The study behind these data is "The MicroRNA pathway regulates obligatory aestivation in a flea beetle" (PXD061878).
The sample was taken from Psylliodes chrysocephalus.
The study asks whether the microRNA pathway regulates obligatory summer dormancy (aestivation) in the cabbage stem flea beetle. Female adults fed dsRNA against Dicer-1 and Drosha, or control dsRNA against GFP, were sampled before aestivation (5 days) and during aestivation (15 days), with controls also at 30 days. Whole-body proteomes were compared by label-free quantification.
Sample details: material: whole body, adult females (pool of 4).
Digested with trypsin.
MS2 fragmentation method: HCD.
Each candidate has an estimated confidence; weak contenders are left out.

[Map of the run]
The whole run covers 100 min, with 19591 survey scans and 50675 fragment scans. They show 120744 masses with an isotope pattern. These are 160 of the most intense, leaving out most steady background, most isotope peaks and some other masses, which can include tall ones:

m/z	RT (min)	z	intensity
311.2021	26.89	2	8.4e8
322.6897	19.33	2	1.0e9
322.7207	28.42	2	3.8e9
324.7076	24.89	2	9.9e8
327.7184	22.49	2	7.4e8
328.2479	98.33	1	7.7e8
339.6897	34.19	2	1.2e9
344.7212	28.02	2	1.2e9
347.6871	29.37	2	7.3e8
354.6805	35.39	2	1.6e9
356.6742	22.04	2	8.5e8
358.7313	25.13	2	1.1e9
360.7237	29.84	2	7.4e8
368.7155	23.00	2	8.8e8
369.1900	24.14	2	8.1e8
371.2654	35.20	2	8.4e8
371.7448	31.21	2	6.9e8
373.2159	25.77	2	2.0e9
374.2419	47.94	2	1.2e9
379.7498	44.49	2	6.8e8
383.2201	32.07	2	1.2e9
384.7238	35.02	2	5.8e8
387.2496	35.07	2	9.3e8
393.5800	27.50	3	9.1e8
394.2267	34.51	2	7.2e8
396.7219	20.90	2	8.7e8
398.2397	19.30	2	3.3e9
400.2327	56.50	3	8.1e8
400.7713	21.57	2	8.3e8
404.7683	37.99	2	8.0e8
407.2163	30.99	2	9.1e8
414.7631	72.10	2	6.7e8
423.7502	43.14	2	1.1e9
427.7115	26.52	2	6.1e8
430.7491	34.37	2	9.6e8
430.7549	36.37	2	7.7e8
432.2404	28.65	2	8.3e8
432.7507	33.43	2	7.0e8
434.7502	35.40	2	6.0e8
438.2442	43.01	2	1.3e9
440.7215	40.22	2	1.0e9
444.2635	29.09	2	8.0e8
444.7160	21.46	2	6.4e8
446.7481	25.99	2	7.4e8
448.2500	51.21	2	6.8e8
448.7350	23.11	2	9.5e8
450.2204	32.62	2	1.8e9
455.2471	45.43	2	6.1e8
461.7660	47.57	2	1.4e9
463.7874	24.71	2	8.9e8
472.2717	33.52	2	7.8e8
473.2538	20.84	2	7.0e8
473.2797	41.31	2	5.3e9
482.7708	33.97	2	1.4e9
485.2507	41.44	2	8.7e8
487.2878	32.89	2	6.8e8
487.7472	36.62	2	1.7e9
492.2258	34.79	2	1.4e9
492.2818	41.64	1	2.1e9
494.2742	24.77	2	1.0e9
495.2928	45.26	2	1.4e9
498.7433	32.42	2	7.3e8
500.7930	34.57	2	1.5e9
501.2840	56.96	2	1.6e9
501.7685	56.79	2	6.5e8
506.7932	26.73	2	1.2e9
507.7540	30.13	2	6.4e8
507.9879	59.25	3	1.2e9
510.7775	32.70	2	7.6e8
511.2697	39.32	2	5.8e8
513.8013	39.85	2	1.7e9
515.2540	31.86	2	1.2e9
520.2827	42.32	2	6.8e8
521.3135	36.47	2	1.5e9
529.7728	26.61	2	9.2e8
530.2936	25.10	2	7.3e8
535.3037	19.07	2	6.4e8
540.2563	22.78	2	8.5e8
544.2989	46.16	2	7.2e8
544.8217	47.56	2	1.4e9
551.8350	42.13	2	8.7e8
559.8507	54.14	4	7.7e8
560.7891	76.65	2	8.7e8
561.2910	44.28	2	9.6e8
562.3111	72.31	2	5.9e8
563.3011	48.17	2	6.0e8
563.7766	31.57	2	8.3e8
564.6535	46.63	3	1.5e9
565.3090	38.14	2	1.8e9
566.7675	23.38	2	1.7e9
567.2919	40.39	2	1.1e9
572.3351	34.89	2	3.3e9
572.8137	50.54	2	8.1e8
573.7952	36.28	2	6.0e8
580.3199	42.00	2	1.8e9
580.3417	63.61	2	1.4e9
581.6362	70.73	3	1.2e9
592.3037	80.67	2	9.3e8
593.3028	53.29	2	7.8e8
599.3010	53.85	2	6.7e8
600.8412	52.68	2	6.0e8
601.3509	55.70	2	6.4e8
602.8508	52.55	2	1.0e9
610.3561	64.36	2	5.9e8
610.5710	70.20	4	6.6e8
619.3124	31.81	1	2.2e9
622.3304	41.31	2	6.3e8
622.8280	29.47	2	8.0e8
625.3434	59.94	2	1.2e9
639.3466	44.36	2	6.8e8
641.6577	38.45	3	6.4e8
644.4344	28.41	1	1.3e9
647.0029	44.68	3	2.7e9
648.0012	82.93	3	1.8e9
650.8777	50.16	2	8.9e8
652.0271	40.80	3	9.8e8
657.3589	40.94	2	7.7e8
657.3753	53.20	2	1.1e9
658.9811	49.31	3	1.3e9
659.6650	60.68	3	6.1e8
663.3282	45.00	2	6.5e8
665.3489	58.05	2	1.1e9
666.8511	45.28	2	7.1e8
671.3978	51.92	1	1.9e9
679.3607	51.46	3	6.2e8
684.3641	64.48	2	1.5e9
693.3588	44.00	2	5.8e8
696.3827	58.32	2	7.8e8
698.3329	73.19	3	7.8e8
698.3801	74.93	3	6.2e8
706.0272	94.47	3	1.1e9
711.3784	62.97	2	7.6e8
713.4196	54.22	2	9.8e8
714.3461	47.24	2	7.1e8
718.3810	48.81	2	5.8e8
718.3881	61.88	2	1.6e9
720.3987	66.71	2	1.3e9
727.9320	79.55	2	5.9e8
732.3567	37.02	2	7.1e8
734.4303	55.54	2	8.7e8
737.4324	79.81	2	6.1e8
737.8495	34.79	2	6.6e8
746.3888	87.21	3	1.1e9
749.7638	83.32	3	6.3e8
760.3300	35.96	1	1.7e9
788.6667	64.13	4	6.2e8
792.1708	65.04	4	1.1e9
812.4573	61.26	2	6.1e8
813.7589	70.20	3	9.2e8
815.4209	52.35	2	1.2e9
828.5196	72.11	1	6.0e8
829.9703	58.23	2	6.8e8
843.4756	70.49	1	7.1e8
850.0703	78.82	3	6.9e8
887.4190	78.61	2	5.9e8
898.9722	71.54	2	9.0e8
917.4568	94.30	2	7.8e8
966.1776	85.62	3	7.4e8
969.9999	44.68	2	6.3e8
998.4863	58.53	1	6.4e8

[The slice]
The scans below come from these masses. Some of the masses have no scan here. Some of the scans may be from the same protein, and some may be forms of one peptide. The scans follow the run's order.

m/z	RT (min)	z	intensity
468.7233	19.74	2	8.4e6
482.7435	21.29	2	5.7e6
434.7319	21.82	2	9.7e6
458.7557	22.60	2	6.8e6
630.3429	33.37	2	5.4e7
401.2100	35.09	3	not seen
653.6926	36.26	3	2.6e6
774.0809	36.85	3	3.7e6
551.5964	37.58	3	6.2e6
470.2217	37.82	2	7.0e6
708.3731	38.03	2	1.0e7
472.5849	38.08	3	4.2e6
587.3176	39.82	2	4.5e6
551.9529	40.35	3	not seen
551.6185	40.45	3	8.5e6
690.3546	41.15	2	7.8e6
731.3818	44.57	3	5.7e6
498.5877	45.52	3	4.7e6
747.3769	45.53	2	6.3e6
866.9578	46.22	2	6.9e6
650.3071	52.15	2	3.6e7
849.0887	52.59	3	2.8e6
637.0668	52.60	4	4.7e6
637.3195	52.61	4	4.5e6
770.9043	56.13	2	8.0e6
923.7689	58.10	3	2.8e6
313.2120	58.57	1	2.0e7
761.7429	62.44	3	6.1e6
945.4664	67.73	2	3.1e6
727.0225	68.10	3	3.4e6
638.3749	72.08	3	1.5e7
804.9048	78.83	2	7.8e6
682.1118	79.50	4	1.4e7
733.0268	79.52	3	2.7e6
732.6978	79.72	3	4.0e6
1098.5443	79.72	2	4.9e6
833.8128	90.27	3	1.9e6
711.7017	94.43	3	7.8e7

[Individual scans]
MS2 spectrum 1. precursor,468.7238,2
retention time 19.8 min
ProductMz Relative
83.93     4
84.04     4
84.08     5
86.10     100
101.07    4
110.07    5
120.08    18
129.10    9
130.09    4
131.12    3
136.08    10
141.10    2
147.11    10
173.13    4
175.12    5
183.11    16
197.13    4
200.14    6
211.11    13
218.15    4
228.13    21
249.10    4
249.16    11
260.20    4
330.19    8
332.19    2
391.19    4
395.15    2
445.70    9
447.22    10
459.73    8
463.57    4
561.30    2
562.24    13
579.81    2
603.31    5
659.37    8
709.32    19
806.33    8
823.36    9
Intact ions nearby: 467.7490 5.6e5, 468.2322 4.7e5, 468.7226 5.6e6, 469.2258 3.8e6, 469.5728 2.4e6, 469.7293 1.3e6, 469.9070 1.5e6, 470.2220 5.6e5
Proposed peptide: LNFDDNAK
Est. probability: 99%
Marked peaks:
- immonium L/I, 86.10
- b2, 228.13
- y6, 709.32
- immonium F, 120.08
- y5, 562.24
- b2-NH3, 211.11
- y1, 147.11
- y4, 447.22
- y1-H2O, 129.10
- y7, 823.36
- y7-NH3, 806.33
- a2, 200.14
- immonium K-NH3, 84.08
- y2, 218.15
- y1-NH3, 130.09
- y3, 332.19

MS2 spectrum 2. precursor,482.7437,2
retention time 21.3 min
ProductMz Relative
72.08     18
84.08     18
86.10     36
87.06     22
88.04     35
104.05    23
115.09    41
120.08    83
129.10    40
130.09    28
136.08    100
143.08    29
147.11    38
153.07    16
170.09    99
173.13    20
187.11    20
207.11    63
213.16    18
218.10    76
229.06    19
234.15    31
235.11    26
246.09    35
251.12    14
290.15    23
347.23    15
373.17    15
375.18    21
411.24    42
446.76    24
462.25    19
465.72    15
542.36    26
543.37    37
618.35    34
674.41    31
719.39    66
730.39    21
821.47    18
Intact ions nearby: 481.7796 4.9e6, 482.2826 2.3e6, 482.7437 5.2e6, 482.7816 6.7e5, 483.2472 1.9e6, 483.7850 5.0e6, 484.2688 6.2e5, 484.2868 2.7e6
Proposed peptide: NMTGVDISK
Est. probability: 99%
Marked peaks:
- a2, 218.10
- y7, 719.39
- y1-H2O, 129.10
- y1, 147.11
- immonium L/I, 86.10
- immonium D, 88.04
- b2, 246.09
- y6, 618.35
- y2, 234.15
- y1-NH3, 130.09
- immonium M, 104.05
- a1, 87.06
- y4, 462.25
- b2-NH3, 229.06
- immonium K-NH3, 84.08
- immonium V, 72.08
- y3, 347.23
- int. TGVD, 373.17

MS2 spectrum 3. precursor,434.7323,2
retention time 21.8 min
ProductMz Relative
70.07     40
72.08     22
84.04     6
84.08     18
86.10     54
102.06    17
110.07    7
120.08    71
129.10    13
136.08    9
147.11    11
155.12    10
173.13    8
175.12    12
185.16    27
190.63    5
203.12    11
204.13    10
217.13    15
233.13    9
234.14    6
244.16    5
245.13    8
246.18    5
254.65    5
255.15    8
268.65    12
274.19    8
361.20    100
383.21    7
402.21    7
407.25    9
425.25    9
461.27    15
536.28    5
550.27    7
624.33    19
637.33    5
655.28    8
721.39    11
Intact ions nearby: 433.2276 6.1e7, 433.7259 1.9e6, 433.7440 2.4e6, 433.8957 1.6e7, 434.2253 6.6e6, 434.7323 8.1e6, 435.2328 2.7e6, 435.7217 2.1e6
Proposed peptide: FPYSQVK
Est. probability: 95%
Marked peaks:
- y6++, 361.20
- immonium F, 120.08
- immonium P, 70.07
- immonium V, 72.08
- y5, 624.33
- immonium K-NH3, 84.08
- y4, 461.27
- a2, 217.13
- y1-H2O, 129.10
- y1, 147.11
- y6, 721.39
- immonium Y, 136.08
- b2, 245.13
- immonium Q-NH3, 84.04
- y2, 246.18

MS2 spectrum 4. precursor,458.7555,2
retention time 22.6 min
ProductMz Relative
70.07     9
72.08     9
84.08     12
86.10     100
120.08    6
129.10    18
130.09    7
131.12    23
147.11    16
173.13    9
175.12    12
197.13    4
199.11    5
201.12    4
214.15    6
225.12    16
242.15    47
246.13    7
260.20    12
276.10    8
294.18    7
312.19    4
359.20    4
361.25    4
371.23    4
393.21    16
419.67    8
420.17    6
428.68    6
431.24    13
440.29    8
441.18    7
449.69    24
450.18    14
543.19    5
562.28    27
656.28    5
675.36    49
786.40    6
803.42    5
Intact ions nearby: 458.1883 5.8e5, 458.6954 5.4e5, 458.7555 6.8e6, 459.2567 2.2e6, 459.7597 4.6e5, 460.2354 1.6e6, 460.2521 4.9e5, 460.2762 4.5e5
Proposed peptide: IQIMANAR
Est. probability: 99%
Marked peaks:
- immonium L/I, 86.10
- y6, 675.36
- b2, 242.15
- y5, 562.28
- b2-NH3, 225.12
- y4, 431.24
- y1, 175.12
- y7-NH3, 786.40
- a2, 214.15
- y7, 803.42

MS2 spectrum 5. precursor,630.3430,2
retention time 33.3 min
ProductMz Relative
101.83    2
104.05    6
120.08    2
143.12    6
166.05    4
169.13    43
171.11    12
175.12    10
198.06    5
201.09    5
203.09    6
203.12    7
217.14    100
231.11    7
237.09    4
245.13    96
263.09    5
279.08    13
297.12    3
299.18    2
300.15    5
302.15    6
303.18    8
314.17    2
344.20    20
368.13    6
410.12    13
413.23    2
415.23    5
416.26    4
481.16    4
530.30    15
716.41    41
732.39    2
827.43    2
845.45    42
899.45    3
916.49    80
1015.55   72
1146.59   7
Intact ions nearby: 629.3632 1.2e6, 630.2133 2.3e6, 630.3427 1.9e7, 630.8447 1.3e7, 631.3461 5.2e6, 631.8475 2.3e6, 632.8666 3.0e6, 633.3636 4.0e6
Proposed peptide: IMVAESVNIQR
Est. probability: 99%
Marked peaks:
- a2, 217.14
- b2, 245.13
- y8, 916.49
- y9, 1015.55
- y7, 845.45
- y6, 716.41
- b3, 344.20
- y4, 530.30
- int. VA, 171.11
- y1, 175.12
- y2, 303.18
- int. MV-CO, 203.12
- int. MV, 231.11
- y10, 1146.59
- int. VA-CO, 143.12
- int. MVA, 302.15
- immonium M, 104.05
- int. AE, 201.09
- int. VAE, 300.15
- b4, 415.23
- y3, 416.26
- y8-NH3, 899.45
- y7-H2O, 827.43

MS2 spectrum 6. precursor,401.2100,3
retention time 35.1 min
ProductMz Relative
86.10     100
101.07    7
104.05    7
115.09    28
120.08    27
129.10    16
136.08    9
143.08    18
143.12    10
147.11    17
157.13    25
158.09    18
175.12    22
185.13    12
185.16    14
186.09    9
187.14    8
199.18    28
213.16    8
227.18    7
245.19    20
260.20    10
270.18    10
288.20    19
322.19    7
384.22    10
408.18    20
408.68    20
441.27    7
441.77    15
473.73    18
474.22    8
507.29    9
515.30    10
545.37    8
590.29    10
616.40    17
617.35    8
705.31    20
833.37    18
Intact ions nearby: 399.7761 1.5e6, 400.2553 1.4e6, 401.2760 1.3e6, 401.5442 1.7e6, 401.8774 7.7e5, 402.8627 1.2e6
Proposed peptide: AALLQDMHFR
Est. probability: 99%
Marked peaks:
- immonium L/I, 86.10
- a2, 115.09
- int. LL-CO, 199.18
- immonium F, 120.08
- int. AL-CO, 157.13
- y1, 175.12
- y6-NH3++, 408.68
- y5, 705.31
- y6-H2O++, 408.18
- b2, 143.08
- y6, 833.37
- y7++, 473.73
- y1-NH3, 158.09
- int. AL, 185.13
- y4, 590.29
- y2, 322.19
- int. LL, 227.18
- immonium Q, 101.07
- immonium M, 104.05

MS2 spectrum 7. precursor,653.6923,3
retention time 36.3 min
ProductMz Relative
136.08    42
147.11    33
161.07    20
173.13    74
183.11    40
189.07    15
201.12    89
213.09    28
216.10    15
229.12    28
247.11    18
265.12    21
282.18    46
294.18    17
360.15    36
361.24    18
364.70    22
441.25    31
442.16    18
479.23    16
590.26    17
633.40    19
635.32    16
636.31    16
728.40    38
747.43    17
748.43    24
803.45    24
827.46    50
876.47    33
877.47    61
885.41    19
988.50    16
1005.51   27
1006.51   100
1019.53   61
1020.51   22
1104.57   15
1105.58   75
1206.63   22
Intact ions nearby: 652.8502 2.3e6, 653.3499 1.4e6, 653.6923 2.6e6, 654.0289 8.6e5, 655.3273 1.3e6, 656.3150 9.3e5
Proposed peptide: VKSEGVQVISETEVVEVK
Est. probability: 90%
Marked peaks:
- y9, 1019.53
- b8, 827.46
- b7, 728.40
- y1, 147.11
- y7, 803.45
- b7++, 364.70
Probably co-isolated: VTVEEDGTITIK, charge 2, m/z 652.85; its peaks: b2 201.12, y3 361.24, y7 747.43, y8 876.47, y9 1005.51, y10 1104.57

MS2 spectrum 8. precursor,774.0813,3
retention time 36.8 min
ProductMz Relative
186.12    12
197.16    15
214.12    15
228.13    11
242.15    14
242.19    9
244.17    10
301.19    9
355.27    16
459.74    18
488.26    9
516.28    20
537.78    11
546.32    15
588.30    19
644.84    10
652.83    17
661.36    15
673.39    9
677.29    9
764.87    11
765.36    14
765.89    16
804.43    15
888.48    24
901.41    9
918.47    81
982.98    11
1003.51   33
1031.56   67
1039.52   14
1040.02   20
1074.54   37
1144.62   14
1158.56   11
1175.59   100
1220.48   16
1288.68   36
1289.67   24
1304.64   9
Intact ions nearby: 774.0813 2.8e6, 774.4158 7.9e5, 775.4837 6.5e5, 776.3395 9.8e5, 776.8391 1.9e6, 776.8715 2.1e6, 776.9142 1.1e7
Proposed peptide: KIISSSGMNIITADNLDEAAKK selected as M+1
Est. probability: 99%
Marked peaks:
- y11, 1175.59
- b9, 918.47
- b10, 1031.56
- y10, 1074.54
- y12, 1288.68
- y9, 1003.51
- y8, 888.48
- b10++, 516.28
- y20++ isotope, 1040.02
- y11++, 588.30
- b9++, 459.74
- b3, 355.27
- y5, 546.32
- y6, 661.36
- b8, 804.43
- y20++, 1039.52
- y11-NH3, 1158.56
- y19++, 982.98
- int. NI, 228.13
- y10++, 537.78
- y12++, 644.84
- b7, 673.39
- b2, 242.19

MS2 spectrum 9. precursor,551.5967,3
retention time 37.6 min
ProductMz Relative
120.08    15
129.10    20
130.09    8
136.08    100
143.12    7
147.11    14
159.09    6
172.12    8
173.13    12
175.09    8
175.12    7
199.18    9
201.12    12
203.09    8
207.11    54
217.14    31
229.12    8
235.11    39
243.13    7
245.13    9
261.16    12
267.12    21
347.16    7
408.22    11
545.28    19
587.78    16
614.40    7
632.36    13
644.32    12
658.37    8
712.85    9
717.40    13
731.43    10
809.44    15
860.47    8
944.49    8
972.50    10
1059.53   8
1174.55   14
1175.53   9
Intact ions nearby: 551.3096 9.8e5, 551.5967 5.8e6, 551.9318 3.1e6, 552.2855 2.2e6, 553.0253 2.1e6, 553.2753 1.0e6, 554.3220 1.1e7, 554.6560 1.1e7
Proposed peptide: YAMLDDGTQIHFNK
Est. probability: 99%
Marked peaks:
- immonium Y, 136.08
- a2, 207.11
- b2, 235.11
- int. ML-CO, 217.14
- y1-H2O, 129.10
- y4, 545.28
- y10++, 587.78
- immonium F, 120.08
- y10, 1174.55
- y1, 147.11
- y2, 261.16
- int. LD-CO, 201.12
- y11++, 644.32
- y3, 408.22
- int. ML, 245.13
- y8, 944.49
- y5, 658.37
- int. AM, 203.09
- int. LD, 229.12
- y1-NH3, 130.09
- int. AM-CO, 175.09
- y9, 1059.53

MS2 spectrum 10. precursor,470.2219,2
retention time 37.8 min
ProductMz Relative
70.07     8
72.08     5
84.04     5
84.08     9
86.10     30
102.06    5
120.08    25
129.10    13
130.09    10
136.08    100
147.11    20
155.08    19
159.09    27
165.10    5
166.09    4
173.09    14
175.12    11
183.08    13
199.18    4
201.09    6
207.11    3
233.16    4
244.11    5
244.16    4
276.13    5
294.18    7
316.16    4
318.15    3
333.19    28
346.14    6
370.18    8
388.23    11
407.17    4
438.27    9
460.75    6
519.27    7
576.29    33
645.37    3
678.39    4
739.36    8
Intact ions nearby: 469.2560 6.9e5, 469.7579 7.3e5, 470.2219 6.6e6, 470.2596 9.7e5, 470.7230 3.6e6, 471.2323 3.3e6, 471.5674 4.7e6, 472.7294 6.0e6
Proposed peptide: EAYGWWK
Est. probability: 99%
Marked peaks:
- immonium Y, 136.08
- y4, 576.29
- y2, 333.19
- immonium W, 159.09
- y1, 147.11
- a2, 173.09
- b2-H2O, 183.08
- y1-H2O, 129.10
- y1-NH3, 130.09
- immonium K-NH3, 84.08
- y5++, 370.18
- y5, 739.36
- y3, 519.27
- b2, 201.09
- b3-H2O, 346.14
- a1, 102.06
- int. GW, 244.11
- immonium E-H2O, 84.04
- int. YGW, 407.17
- y2-NH3, 316.16

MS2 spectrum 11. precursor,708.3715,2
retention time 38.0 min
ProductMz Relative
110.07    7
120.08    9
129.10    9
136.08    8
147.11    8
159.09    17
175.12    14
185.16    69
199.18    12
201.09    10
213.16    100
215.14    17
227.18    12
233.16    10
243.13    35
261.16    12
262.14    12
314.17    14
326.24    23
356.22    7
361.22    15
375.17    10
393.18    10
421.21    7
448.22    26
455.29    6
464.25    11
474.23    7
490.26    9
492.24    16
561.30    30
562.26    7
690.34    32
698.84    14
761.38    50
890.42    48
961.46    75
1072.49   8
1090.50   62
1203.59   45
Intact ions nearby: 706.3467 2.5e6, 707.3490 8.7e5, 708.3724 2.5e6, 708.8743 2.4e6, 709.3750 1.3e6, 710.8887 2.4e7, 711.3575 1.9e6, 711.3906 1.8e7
Proposed peptide: VLLEAEAEAESVR
Est. probability: 99%
Marked peaks:
- b2, 213.16
- y9, 961.46
- a2, 185.16
- y10, 1090.50
- y7, 761.38
- y8, 890.42
- y11, 1203.59
- int. LE, 243.13
- y6, 690.34
- y5, 561.30
- b3, 326.24
- int. LE-CO, 215.14
- y3, 361.22
- y1, 175.12
- int. LEA, 314.17
- int. LL-CO, 199.18
- int. LL, 227.18
- int. EA, 201.09
- y4, 490.26
- y10-H2O, 1072.49
- int. LLE, 356.22
- b4, 455.29

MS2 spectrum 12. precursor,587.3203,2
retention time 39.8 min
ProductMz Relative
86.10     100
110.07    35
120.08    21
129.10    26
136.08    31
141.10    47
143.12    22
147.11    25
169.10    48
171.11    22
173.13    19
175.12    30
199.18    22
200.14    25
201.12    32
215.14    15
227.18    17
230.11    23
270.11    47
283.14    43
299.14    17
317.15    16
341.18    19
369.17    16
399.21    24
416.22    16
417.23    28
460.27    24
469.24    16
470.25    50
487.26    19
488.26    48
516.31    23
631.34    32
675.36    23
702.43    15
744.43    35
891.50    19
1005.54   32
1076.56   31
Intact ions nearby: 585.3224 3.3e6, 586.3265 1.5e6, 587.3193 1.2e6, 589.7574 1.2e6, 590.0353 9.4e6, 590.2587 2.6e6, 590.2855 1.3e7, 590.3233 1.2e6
Proposed peptide: PANFLDVGGGVK
Est. probability: 90%
Marked peaks:
- immonium L/I, 86.10
- b2, 169.10
- a2, 141.10
- b3, 283.14
- y8, 744.43
- y10, 1005.54
- y7, 631.34
- y1-H2O, 129.10
- y1, 147.11
- y6, 516.31
- immonium F, 120.08
- y9, 891.50

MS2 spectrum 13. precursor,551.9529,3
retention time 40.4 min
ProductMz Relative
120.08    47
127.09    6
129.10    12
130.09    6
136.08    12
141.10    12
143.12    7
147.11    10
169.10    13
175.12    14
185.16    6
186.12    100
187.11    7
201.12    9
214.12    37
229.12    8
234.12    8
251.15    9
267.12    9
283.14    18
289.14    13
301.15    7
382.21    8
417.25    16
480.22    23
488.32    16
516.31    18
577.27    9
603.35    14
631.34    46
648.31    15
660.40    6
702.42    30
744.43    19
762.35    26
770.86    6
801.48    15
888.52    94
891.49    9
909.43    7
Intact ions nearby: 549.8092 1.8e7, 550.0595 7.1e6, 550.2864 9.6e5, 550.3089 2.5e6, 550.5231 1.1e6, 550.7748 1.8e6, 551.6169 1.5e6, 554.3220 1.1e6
Proposed peptide: LHGGDPANFLDVGGGVK selected as M+1
Est. probability: 99%
Marked peaks:
- immonium F, 120.08
- y7, 631.34
- int. VGG, 214.12
- b8, 762.35
- b5, 480.22
- y8, 744.43
- int. PAN, 283.14
- y6, 516.31
- y5, 417.25
- b7, 648.31
- b6++, 289.14
- y1-H2O, 129.10
- y1, 147.11
- b2, 251.15
- y9, 891.49
- b6, 577.27
- b9, 909.43
- y1-NH3, 130.09

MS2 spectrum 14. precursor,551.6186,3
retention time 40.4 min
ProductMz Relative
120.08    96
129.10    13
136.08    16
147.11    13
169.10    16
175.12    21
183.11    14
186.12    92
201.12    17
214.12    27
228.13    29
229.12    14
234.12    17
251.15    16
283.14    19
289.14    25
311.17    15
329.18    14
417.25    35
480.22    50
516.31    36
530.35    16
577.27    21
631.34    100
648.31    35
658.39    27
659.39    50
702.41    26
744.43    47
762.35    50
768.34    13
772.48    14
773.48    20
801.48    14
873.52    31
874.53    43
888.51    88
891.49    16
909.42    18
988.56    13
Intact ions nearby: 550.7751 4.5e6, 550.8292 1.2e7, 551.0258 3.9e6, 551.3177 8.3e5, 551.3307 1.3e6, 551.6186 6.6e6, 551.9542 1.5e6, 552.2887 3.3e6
Compared with scan 12, this peptide measures about 479.21 Da heavier. The peaks in common include that scan's y1, y6, y7, y8 and y9. Moved by the same mass: that scan's b2 to 648.31 (b7 here), b3 to 762.35 (b8 here).
Proposed peptide: LHGGDPANFLDVGGGVK
Est. probability: 99%
Marked peaks:
- y7, 631.34
- immonium F, 120.08
- b5, 480.22
- b8, 762.35
- y8, 744.43
- y6, 516.31
- b7, 648.31
- y5, 417.25
- int. VGG, 214.12
- b6++, 289.14
- b6, 577.27
- int. PAN, 283.14
- b9, 909.42
- int. PA, 169.10
- b2, 251.15
- y9, 891.49
- y1-H2O, 129.10
- y1, 147.11

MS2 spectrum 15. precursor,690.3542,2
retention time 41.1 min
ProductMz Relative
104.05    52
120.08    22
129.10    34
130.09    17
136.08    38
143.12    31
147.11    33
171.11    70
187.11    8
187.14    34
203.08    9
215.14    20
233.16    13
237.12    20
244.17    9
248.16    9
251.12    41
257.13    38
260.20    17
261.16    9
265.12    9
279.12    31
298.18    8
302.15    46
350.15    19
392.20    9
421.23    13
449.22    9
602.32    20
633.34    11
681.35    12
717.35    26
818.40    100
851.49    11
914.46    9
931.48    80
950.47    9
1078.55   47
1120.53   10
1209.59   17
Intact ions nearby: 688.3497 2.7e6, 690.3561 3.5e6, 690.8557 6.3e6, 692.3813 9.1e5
Proposed peptide: VAMFLTDNNNIK
Est. probability: 99%
Marked peaks:
- y7, 818.40
- y8, 931.48
- b2, 171.11
- immonium M, 104.05
- y9, 1078.55
- b3, 302.15
- int. MF-CO, 251.12
- int. LT-CO, 187.14
- y1-H2O, 129.10
- y1, 147.11
- a2, 143.12
- int. MF, 279.12
- y6, 717.35
- immonium F, 120.08
- y5, 602.32
- int. LT, 215.14
- int. AMF, 350.15
- y1-NH3, 130.09
- y10, 1209.59
- y2, 260.20
- a4, 421.23
- int. FL-CO, 233.16
- precursor-H2O++, 681.35
- b4, 449.22
- int. MFL, 392.20
- int. FL, 261.16
- y8-NH3, 914.46
- int. AM, 203.08

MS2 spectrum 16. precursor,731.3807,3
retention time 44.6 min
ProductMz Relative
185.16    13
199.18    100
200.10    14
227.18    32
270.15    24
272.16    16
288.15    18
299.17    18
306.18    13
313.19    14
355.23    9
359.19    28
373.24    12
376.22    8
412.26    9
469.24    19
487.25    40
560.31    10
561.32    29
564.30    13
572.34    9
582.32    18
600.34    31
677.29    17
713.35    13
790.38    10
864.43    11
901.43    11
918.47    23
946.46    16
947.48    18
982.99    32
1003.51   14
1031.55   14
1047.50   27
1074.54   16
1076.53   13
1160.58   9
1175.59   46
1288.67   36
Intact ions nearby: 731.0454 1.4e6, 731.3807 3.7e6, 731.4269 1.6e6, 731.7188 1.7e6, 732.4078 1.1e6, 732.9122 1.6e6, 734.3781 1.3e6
Proposed peptide: IISSSGMNIITADNLDEAAKK selected as M+1
Est. probability: 90%
Marked peaks:
- a2, 199.18
- y11, 1175.59
- y12, 1288.67
- b2, 227.18
- y19++, 982.99
- int. ISS-H2O, 270.15
- int. ISS, 288.15
- y10, 1074.54
- y9, 1003.51
- b8, 790.38

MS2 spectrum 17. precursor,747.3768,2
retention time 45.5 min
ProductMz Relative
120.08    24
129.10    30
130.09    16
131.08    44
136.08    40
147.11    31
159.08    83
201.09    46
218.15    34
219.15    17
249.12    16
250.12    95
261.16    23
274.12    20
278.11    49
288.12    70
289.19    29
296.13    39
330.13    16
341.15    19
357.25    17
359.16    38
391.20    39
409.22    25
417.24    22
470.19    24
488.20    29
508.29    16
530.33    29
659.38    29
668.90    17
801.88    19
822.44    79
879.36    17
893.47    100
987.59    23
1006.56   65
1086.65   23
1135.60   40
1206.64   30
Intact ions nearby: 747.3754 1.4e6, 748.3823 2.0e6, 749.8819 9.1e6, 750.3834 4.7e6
Proposed peptide: SAEAELAYELQAAK
Est. probability: 99%
Marked peaks:
- y8, 893.47
- b2, 159.08
- y7, 822.44
- b3, 288.12
- y9, 1006.56
- int. AE, 201.09
- a2, 131.08
- y10, 1135.60
- immonium Y, 136.08
- b4, 359.16
- y2, 218.15
- y1, 147.11
- y11, 1206.64
- y1-H2O, 129.10
- y6, 659.38
- b5, 488.20
- y3, 289.19
- y5, 530.33
- b5-H2O, 470.19
- y4, 417.24
- b4-H2O, 341.15
- int. EAE, 330.13
- y1-NH3, 130.09

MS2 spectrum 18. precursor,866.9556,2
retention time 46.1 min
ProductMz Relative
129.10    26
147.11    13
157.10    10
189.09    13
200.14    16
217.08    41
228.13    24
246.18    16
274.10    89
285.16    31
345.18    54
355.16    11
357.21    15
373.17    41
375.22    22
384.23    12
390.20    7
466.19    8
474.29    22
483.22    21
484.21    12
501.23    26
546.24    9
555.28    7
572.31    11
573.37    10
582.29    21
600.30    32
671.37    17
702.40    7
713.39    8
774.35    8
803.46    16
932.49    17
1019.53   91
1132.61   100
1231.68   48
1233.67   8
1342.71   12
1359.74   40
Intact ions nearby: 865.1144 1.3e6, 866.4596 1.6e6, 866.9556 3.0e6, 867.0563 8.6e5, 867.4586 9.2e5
Proposed peptide: SEGVQVISETEVVEVK selected as M+1
Est. probability: 99%
Marked peaks:
- y10, 1132.61
- y9, 1019.53
- b3, 274.10
- a4, 345.18
- y11, 1231.68
- b4, 373.17
- b2, 217.08
- y12, 1359.74
- b6, 600.30
- int. GVQ, 285.16
- y1-H2O, 129.10
- b5, 501.23
- int. VQ, 228.13
- y4, 474.29
- y3, 375.22
- b5-H2O, 483.22
- b6-H2O, 582.29
- y8, 932.49
- y12-H2O++, 671.37
- y2, 246.18
- int. VQ-CO, 200.14
- y7, 803.46
- y3-H2O, 357.21
- a2, 189.09
- y1, 147.11
- b5-NH3, 484.21
- int. GVQV, 384.23
- y12-NH3, 1342.71
- a6, 572.31
- b4-H2O, 355.16
- int. GV, 157.10
- b7, 713.39
- y6, 702.40

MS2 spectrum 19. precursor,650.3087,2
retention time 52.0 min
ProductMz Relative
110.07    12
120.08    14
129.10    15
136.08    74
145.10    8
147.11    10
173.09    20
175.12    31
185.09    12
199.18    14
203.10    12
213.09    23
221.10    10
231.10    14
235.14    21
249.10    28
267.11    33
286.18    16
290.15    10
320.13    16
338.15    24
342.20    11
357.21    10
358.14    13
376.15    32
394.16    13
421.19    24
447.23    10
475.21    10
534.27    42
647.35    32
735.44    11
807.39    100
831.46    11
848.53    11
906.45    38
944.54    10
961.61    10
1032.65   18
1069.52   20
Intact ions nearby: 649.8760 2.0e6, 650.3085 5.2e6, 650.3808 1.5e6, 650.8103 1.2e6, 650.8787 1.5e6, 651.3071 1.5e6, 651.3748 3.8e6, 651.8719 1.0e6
Proposed peptide: ETYVC(cam)ILMDR
Est. probability: 99%
Marked peaks:
- y6, 807.39
- immonium Y, 136.08
- y4, 534.27
- y7, 906.45
- y5, 647.35
- b3-H2O, 376.15
- y1, 175.12
- y3, 421.19
- b2-H2O, 213.09
- y8, 1069.52
- b2, 231.10
- b3, 394.16
- a2, 203.10
- b4-H2O, 475.21
- y2, 290.15
Probably co-isolated: TALAIDTIINQK, charge 2, m/z 650.88; its peaks: y1 147.11, b2 173.09, b3 286.18, b4 357.21, y7 831.46, y8 944.54

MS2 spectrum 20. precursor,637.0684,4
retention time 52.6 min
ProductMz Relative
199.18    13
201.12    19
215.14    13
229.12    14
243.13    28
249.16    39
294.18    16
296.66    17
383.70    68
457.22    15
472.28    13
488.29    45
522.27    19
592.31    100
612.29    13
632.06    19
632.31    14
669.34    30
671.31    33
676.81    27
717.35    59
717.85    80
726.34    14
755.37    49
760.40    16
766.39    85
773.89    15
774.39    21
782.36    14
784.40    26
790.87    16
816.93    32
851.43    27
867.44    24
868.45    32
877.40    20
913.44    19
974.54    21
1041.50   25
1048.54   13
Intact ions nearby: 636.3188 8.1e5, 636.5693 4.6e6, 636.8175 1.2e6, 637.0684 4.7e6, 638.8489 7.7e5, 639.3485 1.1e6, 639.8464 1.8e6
Proposed peptide: IKYHPDGPEGEEVEIDFTPPFK selected as M+1
Est. probability: 90%
Marked peaks:
- y4, 488.29
- b12++, 676.81
- y7, 851.43
- b14++, 790.87
- y2, 294.18
- b13++, 726.34
- precursor-H2O++++, 632.31
- b11++, 612.29

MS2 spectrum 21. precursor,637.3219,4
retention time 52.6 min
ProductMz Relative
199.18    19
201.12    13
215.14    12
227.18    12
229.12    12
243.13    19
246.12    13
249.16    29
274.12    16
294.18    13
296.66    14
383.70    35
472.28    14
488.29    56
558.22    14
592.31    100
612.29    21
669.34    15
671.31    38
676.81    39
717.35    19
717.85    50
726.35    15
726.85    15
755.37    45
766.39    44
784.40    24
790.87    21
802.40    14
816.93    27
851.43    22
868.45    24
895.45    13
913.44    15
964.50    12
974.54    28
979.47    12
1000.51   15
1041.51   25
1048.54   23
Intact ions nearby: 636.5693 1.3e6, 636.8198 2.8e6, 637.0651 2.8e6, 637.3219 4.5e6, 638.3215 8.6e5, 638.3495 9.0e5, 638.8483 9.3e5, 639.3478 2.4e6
Proposed peptide: IKYHPDGPEGEEVEIDFTPPFK selected as M+2
Est. probability: 90%
Marked peaks:
- y4, 488.29
- b12++, 676.81
- y7, 851.43
- b11++, 612.29
- b14++, 790.87
- b13++ isotope, 726.85
- b13++, 726.35
- y2, 294.18

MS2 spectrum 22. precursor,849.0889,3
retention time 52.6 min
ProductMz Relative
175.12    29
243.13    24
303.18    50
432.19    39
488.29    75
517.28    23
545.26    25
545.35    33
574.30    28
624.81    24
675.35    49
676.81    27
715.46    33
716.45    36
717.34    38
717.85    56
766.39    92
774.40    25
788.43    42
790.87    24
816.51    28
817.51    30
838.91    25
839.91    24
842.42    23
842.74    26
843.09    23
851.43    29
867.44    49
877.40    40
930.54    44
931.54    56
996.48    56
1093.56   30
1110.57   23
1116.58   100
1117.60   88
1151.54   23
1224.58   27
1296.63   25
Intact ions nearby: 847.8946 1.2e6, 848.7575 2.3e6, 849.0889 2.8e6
Proposed peptide: IKYHPDGPEGEEVEIDFTPPFK selected as M+1
Est. probability: 60%
Marked peaks:
- y4, 488.29
- b13-H2O++ isotope, 717.85
- b13-H2O++, 717.34
- y9, 1093.56
- y7, 851.43
- b12++, 676.81
- precursor-H2O+++, 842.74
- b14++, 790.87

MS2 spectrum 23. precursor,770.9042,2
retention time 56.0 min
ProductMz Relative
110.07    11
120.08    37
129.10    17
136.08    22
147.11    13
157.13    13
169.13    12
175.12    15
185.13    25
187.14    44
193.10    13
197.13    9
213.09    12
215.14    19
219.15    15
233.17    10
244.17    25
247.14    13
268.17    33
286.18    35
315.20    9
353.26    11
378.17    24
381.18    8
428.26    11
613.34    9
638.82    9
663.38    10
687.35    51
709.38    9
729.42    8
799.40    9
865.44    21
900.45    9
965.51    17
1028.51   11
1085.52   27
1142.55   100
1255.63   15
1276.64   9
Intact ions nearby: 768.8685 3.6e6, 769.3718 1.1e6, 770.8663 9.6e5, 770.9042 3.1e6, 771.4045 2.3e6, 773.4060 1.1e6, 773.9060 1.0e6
Proposed peptide: LATIGGYSDEFIVR
Est. probability: 99%
Marked peaks:
- y10, 1142.55
- int. TI-CO, 187.14
- immonium F, 120.08
- b3, 286.18
- b3-H2O, 268.17
- y9, 1085.52
- b2, 185.13
- immonium Y, 136.08
- y7, 865.44
- int. TI, 215.14
- y11, 1255.63
- y1, 175.12
- a2, 157.13
- y8, 1028.51
- y5, 663.38
- int. TI-H2O, 197.13

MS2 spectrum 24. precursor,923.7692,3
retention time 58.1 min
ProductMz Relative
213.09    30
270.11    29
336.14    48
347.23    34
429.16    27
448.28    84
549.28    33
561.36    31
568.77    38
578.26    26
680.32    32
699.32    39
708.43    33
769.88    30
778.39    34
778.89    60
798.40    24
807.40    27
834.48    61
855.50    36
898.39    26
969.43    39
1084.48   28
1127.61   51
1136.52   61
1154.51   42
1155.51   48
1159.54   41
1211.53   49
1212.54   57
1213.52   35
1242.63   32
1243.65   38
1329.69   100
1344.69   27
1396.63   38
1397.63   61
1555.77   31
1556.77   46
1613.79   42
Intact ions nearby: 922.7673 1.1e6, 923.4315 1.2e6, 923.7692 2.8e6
Proposed peptide: FEQQAALKAEGDDEVPLLDEDFC(cam)K selected as M+2
Est. probability: 50%
Marked peaks:
- y9, 1136.52
- y9++, 568.77

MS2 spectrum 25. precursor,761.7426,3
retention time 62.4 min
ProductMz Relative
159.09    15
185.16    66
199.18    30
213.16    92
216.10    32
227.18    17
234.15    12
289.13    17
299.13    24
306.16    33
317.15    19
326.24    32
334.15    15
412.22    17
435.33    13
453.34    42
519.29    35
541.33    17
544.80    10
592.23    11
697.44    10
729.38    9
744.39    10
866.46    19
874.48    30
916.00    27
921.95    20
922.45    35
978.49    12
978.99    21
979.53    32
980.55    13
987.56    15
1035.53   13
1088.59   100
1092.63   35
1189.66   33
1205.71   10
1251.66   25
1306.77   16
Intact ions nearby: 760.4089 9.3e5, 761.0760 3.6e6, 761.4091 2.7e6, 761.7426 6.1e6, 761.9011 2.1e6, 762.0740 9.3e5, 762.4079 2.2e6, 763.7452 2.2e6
Proposed peptide: VLIISNENFYPYMRPPLSK selected as M+2
Est. probability: 85%
Marked peaks:
- y9, 1088.59
- b2, 213.16
- a2, 185.16
- y15++ isotope, 922.45
- b3, 326.24
- int. LI-CO, 199.18
- y10, 1251.66
- y16++ isotope, 978.99
- y15++, 921.95
- b8-NH3, 866.46
- y5, 541.33
- int. LI, 227.18
- y16++, 978.49
- y2, 234.15
- y6, 697.44
- y9++, 544.80

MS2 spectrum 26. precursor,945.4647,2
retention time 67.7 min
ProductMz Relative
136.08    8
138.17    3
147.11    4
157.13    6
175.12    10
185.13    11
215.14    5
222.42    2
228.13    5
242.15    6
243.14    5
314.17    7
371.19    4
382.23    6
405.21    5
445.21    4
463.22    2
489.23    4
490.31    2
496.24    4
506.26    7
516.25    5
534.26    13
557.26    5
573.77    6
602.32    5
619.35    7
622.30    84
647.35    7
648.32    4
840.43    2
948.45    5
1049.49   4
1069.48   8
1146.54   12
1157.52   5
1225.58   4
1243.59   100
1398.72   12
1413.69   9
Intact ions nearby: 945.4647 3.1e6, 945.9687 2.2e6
Proposed peptide: ALEYGLPPTGGWGMGIDR
Est. probability: 99%
Marked peaks:
- y12, 1243.59
- y12++, 622.30
- b5, 534.26
- y11, 1146.54
- b2, 185.13
- y1, 175.12
- y14, 1413.69
- immonium Y, 136.08
- b3, 314.17
- a5, 506.26
- y11++, 573.77
- a2, 157.13
- b5-H2O, 516.25
- int. LE-CO, 215.14
- int. LE, 243.14
- y10, 1049.49
- y6, 648.32
- y12-H2O, 1225.58
- int. LEYG, 463.22

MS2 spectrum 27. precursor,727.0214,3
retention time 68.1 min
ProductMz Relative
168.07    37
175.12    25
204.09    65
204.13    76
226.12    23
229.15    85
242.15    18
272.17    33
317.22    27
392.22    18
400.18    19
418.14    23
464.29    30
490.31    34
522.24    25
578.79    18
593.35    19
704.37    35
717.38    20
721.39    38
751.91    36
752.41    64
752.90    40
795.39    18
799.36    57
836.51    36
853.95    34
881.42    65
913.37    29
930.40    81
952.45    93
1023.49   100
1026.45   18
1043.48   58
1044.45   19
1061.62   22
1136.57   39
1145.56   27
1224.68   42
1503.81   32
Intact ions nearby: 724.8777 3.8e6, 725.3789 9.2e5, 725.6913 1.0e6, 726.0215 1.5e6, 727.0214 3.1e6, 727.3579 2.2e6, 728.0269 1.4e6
Proposed peptide: IQGQNEEMLLAAC(cam)EQFLGK
Est. probability: 99%
Marked peaks:
- y9, 1023.49
- y8, 952.45
- b8, 930.40
- y2, 204.13
- y7, 881.42
- b9, 1043.48
- b7, 799.36
- y10, 1136.57
- y6, 721.39
- y4, 464.29
- b8-NH3, 913.37
- y3, 317.22
- int. C(cam)EQ, 418.14
- b9-NH3, 1026.45
- b2, 242.15

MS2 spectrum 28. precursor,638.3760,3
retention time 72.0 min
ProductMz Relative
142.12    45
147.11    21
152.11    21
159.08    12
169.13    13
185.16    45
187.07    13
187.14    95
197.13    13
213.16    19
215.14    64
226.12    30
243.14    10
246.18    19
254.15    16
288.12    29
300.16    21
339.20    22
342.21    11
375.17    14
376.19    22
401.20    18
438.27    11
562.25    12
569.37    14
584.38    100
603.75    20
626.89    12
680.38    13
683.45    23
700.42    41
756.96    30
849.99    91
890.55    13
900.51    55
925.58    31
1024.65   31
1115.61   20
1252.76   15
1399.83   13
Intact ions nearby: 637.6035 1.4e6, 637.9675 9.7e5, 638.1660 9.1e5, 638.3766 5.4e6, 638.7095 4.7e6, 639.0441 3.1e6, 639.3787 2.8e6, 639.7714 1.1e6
Proposed peptide: LTGEIFDIVNKVPQLVK
Est. probability: 99%
Marked peaks:
- y5, 584.38
- a2, 187.14
- y15++, 849.99
- b2, 215.14
- y16++, 900.51
- int. IV-CO, 185.16
- y12++, 700.42
- y8, 925.58
- y9, 1024.65
- y13++, 756.96
- int. PQ, 226.12
- int. TGE, 288.12
- y6, 683.45
- int. IFD, 376.19
- int. PQL, 339.20
- y1, 147.11
- int. GEI, 300.16
- y2, 246.18
- int. IV, 213.16
- b4, 401.20
- b3-H2O, 254.15
- y11, 1252.76
- y10++, 569.37
- b2-H2O, 197.13
- y12, 1399.83
- int. GE, 187.07
- y11++, 626.89
- int. TG, 159.08
- int. VPQL, 438.27

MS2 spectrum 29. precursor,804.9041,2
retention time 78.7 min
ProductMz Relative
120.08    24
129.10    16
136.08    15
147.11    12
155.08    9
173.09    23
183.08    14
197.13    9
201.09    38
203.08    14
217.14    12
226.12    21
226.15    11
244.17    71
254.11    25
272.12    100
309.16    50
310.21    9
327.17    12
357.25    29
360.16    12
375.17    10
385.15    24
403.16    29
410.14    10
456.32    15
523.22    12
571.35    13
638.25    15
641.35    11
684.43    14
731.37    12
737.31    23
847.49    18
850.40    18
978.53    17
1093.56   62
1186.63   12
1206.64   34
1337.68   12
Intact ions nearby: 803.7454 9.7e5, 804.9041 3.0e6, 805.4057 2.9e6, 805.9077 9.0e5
Proposed peptide: EAAMIDMYLDVLPK
Est. probability: 99%
Marked peaks:
- b3, 272.12
- y2, 244.17
- y9, 1093.56
- b2, 201.09
- y10, 1206.64
- y3, 357.25
- b4, 403.16
- b3-H2O, 254.11
- b4-H2O, 385.15
- a2, 173.09
- y7, 847.49
- y8, 978.53
- y1-H2O, 129.10
- y4, 456.32
- immonium Y, 136.08
- y6, 684.43
- b2-H2O, 183.08
- int. AM, 203.08
- y5, 571.35
- y13-H2O++, 731.37
- y1, 147.11
- int. IDMY, 523.22
- y11, 1337.68
- int. MID, 360.16
- y2-H2O, 226.15
- a4, 375.17
- int. DMY, 410.14
- int. VLP, 310.21

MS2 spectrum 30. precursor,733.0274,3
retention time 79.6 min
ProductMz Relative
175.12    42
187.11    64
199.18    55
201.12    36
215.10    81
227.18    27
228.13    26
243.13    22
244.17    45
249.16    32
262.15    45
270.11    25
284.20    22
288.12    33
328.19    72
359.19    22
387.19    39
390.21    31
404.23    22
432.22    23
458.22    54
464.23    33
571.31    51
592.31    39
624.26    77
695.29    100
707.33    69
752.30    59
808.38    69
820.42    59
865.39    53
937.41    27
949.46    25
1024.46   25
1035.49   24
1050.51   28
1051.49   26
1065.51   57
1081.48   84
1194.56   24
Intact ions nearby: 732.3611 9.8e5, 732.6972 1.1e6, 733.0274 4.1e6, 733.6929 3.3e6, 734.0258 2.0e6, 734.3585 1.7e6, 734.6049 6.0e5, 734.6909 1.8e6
Proposed peptide: ATDVAIIGGGFLGSELAC(cam)AMSR selected as M+1
Est. probability: 90%
Marked peaks:
- y6, 695.29
- y10, 1081.48
- int. DV, 215.10
- y5, 624.26
- y7, 808.38
- int. DV-CO, 187.11
- int. II-CO, 199.18
- b5, 458.22
- b6, 571.31
- y2, 262.15
- y1, 175.12
- b4, 387.19
- b3, 288.12
- y4, 464.23
- y8, 937.41
- int. II, 227.18
- int. IGG, 228.13
- y9, 1024.46
- b3-H2O, 270.11
- y11, 1194.56
- int. VAI, 284.20
- a4, 359.19
- int. EL, 243.13

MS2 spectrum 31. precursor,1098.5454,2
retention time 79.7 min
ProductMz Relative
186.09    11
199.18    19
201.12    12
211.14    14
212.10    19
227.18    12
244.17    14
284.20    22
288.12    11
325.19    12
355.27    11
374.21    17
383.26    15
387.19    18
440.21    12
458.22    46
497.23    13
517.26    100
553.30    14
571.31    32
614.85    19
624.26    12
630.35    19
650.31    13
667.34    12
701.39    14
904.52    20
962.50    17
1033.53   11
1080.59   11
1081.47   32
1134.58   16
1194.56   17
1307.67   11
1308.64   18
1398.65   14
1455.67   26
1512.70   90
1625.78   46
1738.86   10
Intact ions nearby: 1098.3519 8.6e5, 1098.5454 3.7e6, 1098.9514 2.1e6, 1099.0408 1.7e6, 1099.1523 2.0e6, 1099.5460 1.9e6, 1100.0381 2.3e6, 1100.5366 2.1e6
Proposed peptide: ATDVAIIGGGFLGSELAC(cam)AMSR
Est. probability: 90%
Marked peaks:
- y15, 1512.70
- b5, 458.22
- y16, 1625.78
- b6, 571.31
- y10, 1081.47
- y14, 1455.67
- int. VAI, 284.20
- int. II-CO, 199.18
- b4, 387.19
- y11, 1194.56
- y13, 1398.65
- b6-H2O, 553.30
- int. II, 227.18
- y5, 624.26
- b5-H2O, 440.21
- b3, 288.12
- y17, 1738.86

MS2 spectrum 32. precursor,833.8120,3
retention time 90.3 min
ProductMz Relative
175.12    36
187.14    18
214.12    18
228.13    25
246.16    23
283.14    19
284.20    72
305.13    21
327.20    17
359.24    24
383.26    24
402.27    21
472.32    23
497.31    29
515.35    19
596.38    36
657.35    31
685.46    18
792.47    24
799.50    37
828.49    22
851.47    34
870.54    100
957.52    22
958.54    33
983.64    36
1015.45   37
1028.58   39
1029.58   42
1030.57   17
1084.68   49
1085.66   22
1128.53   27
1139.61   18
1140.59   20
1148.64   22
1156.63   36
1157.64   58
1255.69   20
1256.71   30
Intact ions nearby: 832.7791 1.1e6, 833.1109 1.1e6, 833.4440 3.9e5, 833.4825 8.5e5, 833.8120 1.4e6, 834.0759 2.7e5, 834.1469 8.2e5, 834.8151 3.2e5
Proposed peptide: AVLVNVFGGIVNC(cam)ATIANGIIAALK selected as M+1
Est. probability: 90%
Marked peaks:
- y9, 870.54
- b3, 284.20
- y11, 1084.68
- y8, 799.50
- b6, 596.38
- y10, 983.64
- b5, 497.31
- int. GGI, 228.13
- b4, 383.26
- y4, 402.27
- y5, 515.35
- y7, 685.46
- int. LVN, 327.20

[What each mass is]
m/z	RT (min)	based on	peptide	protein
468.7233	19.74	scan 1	LNFDDNAK	Succinate--CoA ligase [GDP-forming] subunit beta, mitochondrial (A0A9P0CNI8)
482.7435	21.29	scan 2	NMTGVDISK	Band 7 domain-containing protein (A0A9P0CGR8)
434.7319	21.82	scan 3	FPYSQVK	Agenet-like domain-containing protein (A0A9P0CHW2)
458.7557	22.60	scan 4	IQIMANAR	Lysine--tRNA ligase (A0A9P0CNK6)
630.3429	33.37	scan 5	IMVAESVNIQR	Succinate--CoA ligase [GDP-forming] subunit beta, mitochondrial (A0A9P0CNI8)
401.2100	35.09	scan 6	AALLQDMHFR	Agenet-like domain-containing protein (A0A9P0CHW2)
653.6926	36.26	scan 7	VKSEGVQVISETEVVEVK	Apoptosis-inducing factor 1, mitochondrial (A0A9P0G9L0)
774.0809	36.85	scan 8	KIISSSGMNIITADNLDEAAKK selected as M+1	Succinate--CoA ligase [GDP-forming] subunit beta, mitochondrial (A0A9P0CNI8)
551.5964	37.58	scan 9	YAMLDDGTQIHFNK	Apoptosis-inducing factor 1, mitochondrial (A0A9P0G9L0)
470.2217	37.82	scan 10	EAYGWWK	Agenet-like domain-containing protein (A0A9P0CHW2)
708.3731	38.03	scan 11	VLLEAEAEAESVR	Band 7 domain-containing protein (A0A9P0CGR8)
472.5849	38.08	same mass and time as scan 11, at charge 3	VLLEAEAEAESVR	Band 7 domain-containing protein (A0A9P0CGR8)
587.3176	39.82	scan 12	PANFLDVGGGVK	Succinate--CoA ligase [GDP-forming] subunit beta, mitochondrial (A0A9P0CNI8)
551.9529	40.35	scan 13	LHGGDPANFLDVGGGVK selected as M+1	Succinate--CoA ligase [GDP-forming] subunit beta, mitochondrial (A0A9P0CNI8)
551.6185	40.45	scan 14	LHGGDPANFLDVGGGVK	Succinate--CoA ligase [GDP-forming] subunit beta, mitochondrial (A0A9P0CNI8)
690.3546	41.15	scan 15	VAMFLTDNNNIK	Lysine--tRNA ligase (A0A9P0CNK6)
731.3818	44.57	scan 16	IISSSGMNIITADNLDEAAKK selected as M+1	Succinate--CoA ligase [GDP-forming] subunit beta, mitochondrial (A0A9P0CNI8)
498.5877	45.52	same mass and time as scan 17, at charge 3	SAEAELAYELQAAK	Band 7 domain-containing protein (A0A9P0CGR8)
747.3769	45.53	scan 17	SAEAELAYELQAAK	Band 7 domain-containing protein (A0A9P0CGR8)
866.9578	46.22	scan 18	SEGVQVISETEVVEVK selected as M+1	Apoptosis-inducing factor 1, mitochondrial (A0A9P0G9L0)
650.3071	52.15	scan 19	ETYVC(cam)ILMDR	Succinate--CoA ligase [GDP-forming] subunit beta, mitochondrial (A0A9P0CNI8)
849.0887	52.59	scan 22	IKYHPDGPEGEEVEIDFTPPFK selected as M+1 (uncertain)	Lysine--tRNA ligase (A0A9P0CNK6), if the peptide is right
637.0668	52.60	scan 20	IKYHPDGPEGEEVEIDFTPPFK selected as M+1	Lysine--tRNA ligase (A0A9P0CNK6)
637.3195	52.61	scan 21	IKYHPDGPEGEEVEIDFTPPFK selected as M+2	Lysine--tRNA ligase (A0A9P0CNK6)
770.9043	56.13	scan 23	LATIGGYSDEFIVR	Agenet-like domain-containing protein (A0A9P0CHW2)
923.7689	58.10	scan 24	FEQQAALKAEGDDEVPLLDEDFC(cam)K selected as M+2 (uncertain)	Lysine--tRNA ligase (A0A9P0CNK6), if the peptide is right
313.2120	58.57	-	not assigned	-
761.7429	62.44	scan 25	VLIISNENFYPYMRPPLSK selected as M+2	Apoptosis-inducing factor 1, mitochondrial (A0A9P0G9L0)
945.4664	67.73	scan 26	ALEYGLPPTGGWGMGIDR	Lysine--tRNA ligase (A0A9P0CNK6)
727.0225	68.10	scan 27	IQGQNEEMLLAAC(cam)EQFLGK	Band 7 domain-containing protein (A0A9P0CGR8)
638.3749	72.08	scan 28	LTGEIFDIVNKVPQLVK	Band 7 domain-containing protein (A0A9P0CGR8)
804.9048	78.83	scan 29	EAAMIDMYLDVLPK	Band 7 domain-containing protein (A0A9P0CGR8)
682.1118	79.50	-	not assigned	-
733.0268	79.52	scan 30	ATDVAIIGGGFLGSELAC(cam)AMSR selected as M+1	Apoptosis-inducing factor 1, mitochondrial (A0A9P0G9L0)
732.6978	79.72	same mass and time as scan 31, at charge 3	ATDVAIIGGGFLGSELAC(cam)AMSR	Apoptosis-inducing factor 1, mitochondrial (A0A9P0G9L0)
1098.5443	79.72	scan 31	ATDVAIIGGGFLGSELAC(cam)AMSR	Apoptosis-inducing factor 1, mitochondrial (A0A9P0G9L0)
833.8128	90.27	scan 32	AVLVNVFGGIVNC(cam)ATIANGIIAALK selected as M+1	Succinate--CoA ligase [GDP-forming] subunit beta, mitochondrial (A0A9P0CNI8)
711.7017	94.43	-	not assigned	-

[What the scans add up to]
- Scans 1, 5, 8, 12, 13, 14, 16, 19 and 32: 8 peptides of Succinate--CoA ligase [GDP-forming] subunit beta, mitochondrial (PSYICH_LOCUS4622, A0A9P0CNI8). These scans cover residues 127-147, 247-254, 309-325, 344-368 and 390-411 of its 416 residues.
- Scans 2, 11, 17, 27, 28 and 29: 6 peptides of Band 7 domain-containing protein (PSYICH_LOCUS507, A0A9P0CGR8). These scans cover residues 76-94, 234-247, 308-320, 353-366 and 396-421 of its 426 residues.
- Scans 3, 6, 10 and 23: 4 peptides of Agenet-like domain-containing protein (PSYICH_LOCUS2203, A0A9P0CHW2). These scans cover residues 70-76, 103-109, 209-218 and 242-255 of its 619 residues.
- Scans 4, 15, 20, 21 and 26: 4 peptides of Lysine--tRNA ligase (PSYICH_LOCUS4064, A0A9P0CNK6). These scans cover residues 149-156, 366-387 and 529-558 of its 588 residues. Scans 22 and 24 may belong here too.
- Scans 7, 9, 18, 25, 30 and 31: 5 peptides of Apoptosis-inducing factor 1, mitochondrial (PSYICH_LOCUS5871, A0A9P0G9L0). These scans cover residues 167-185, 250-263, 310-331 and 366-383 of its 619 residues.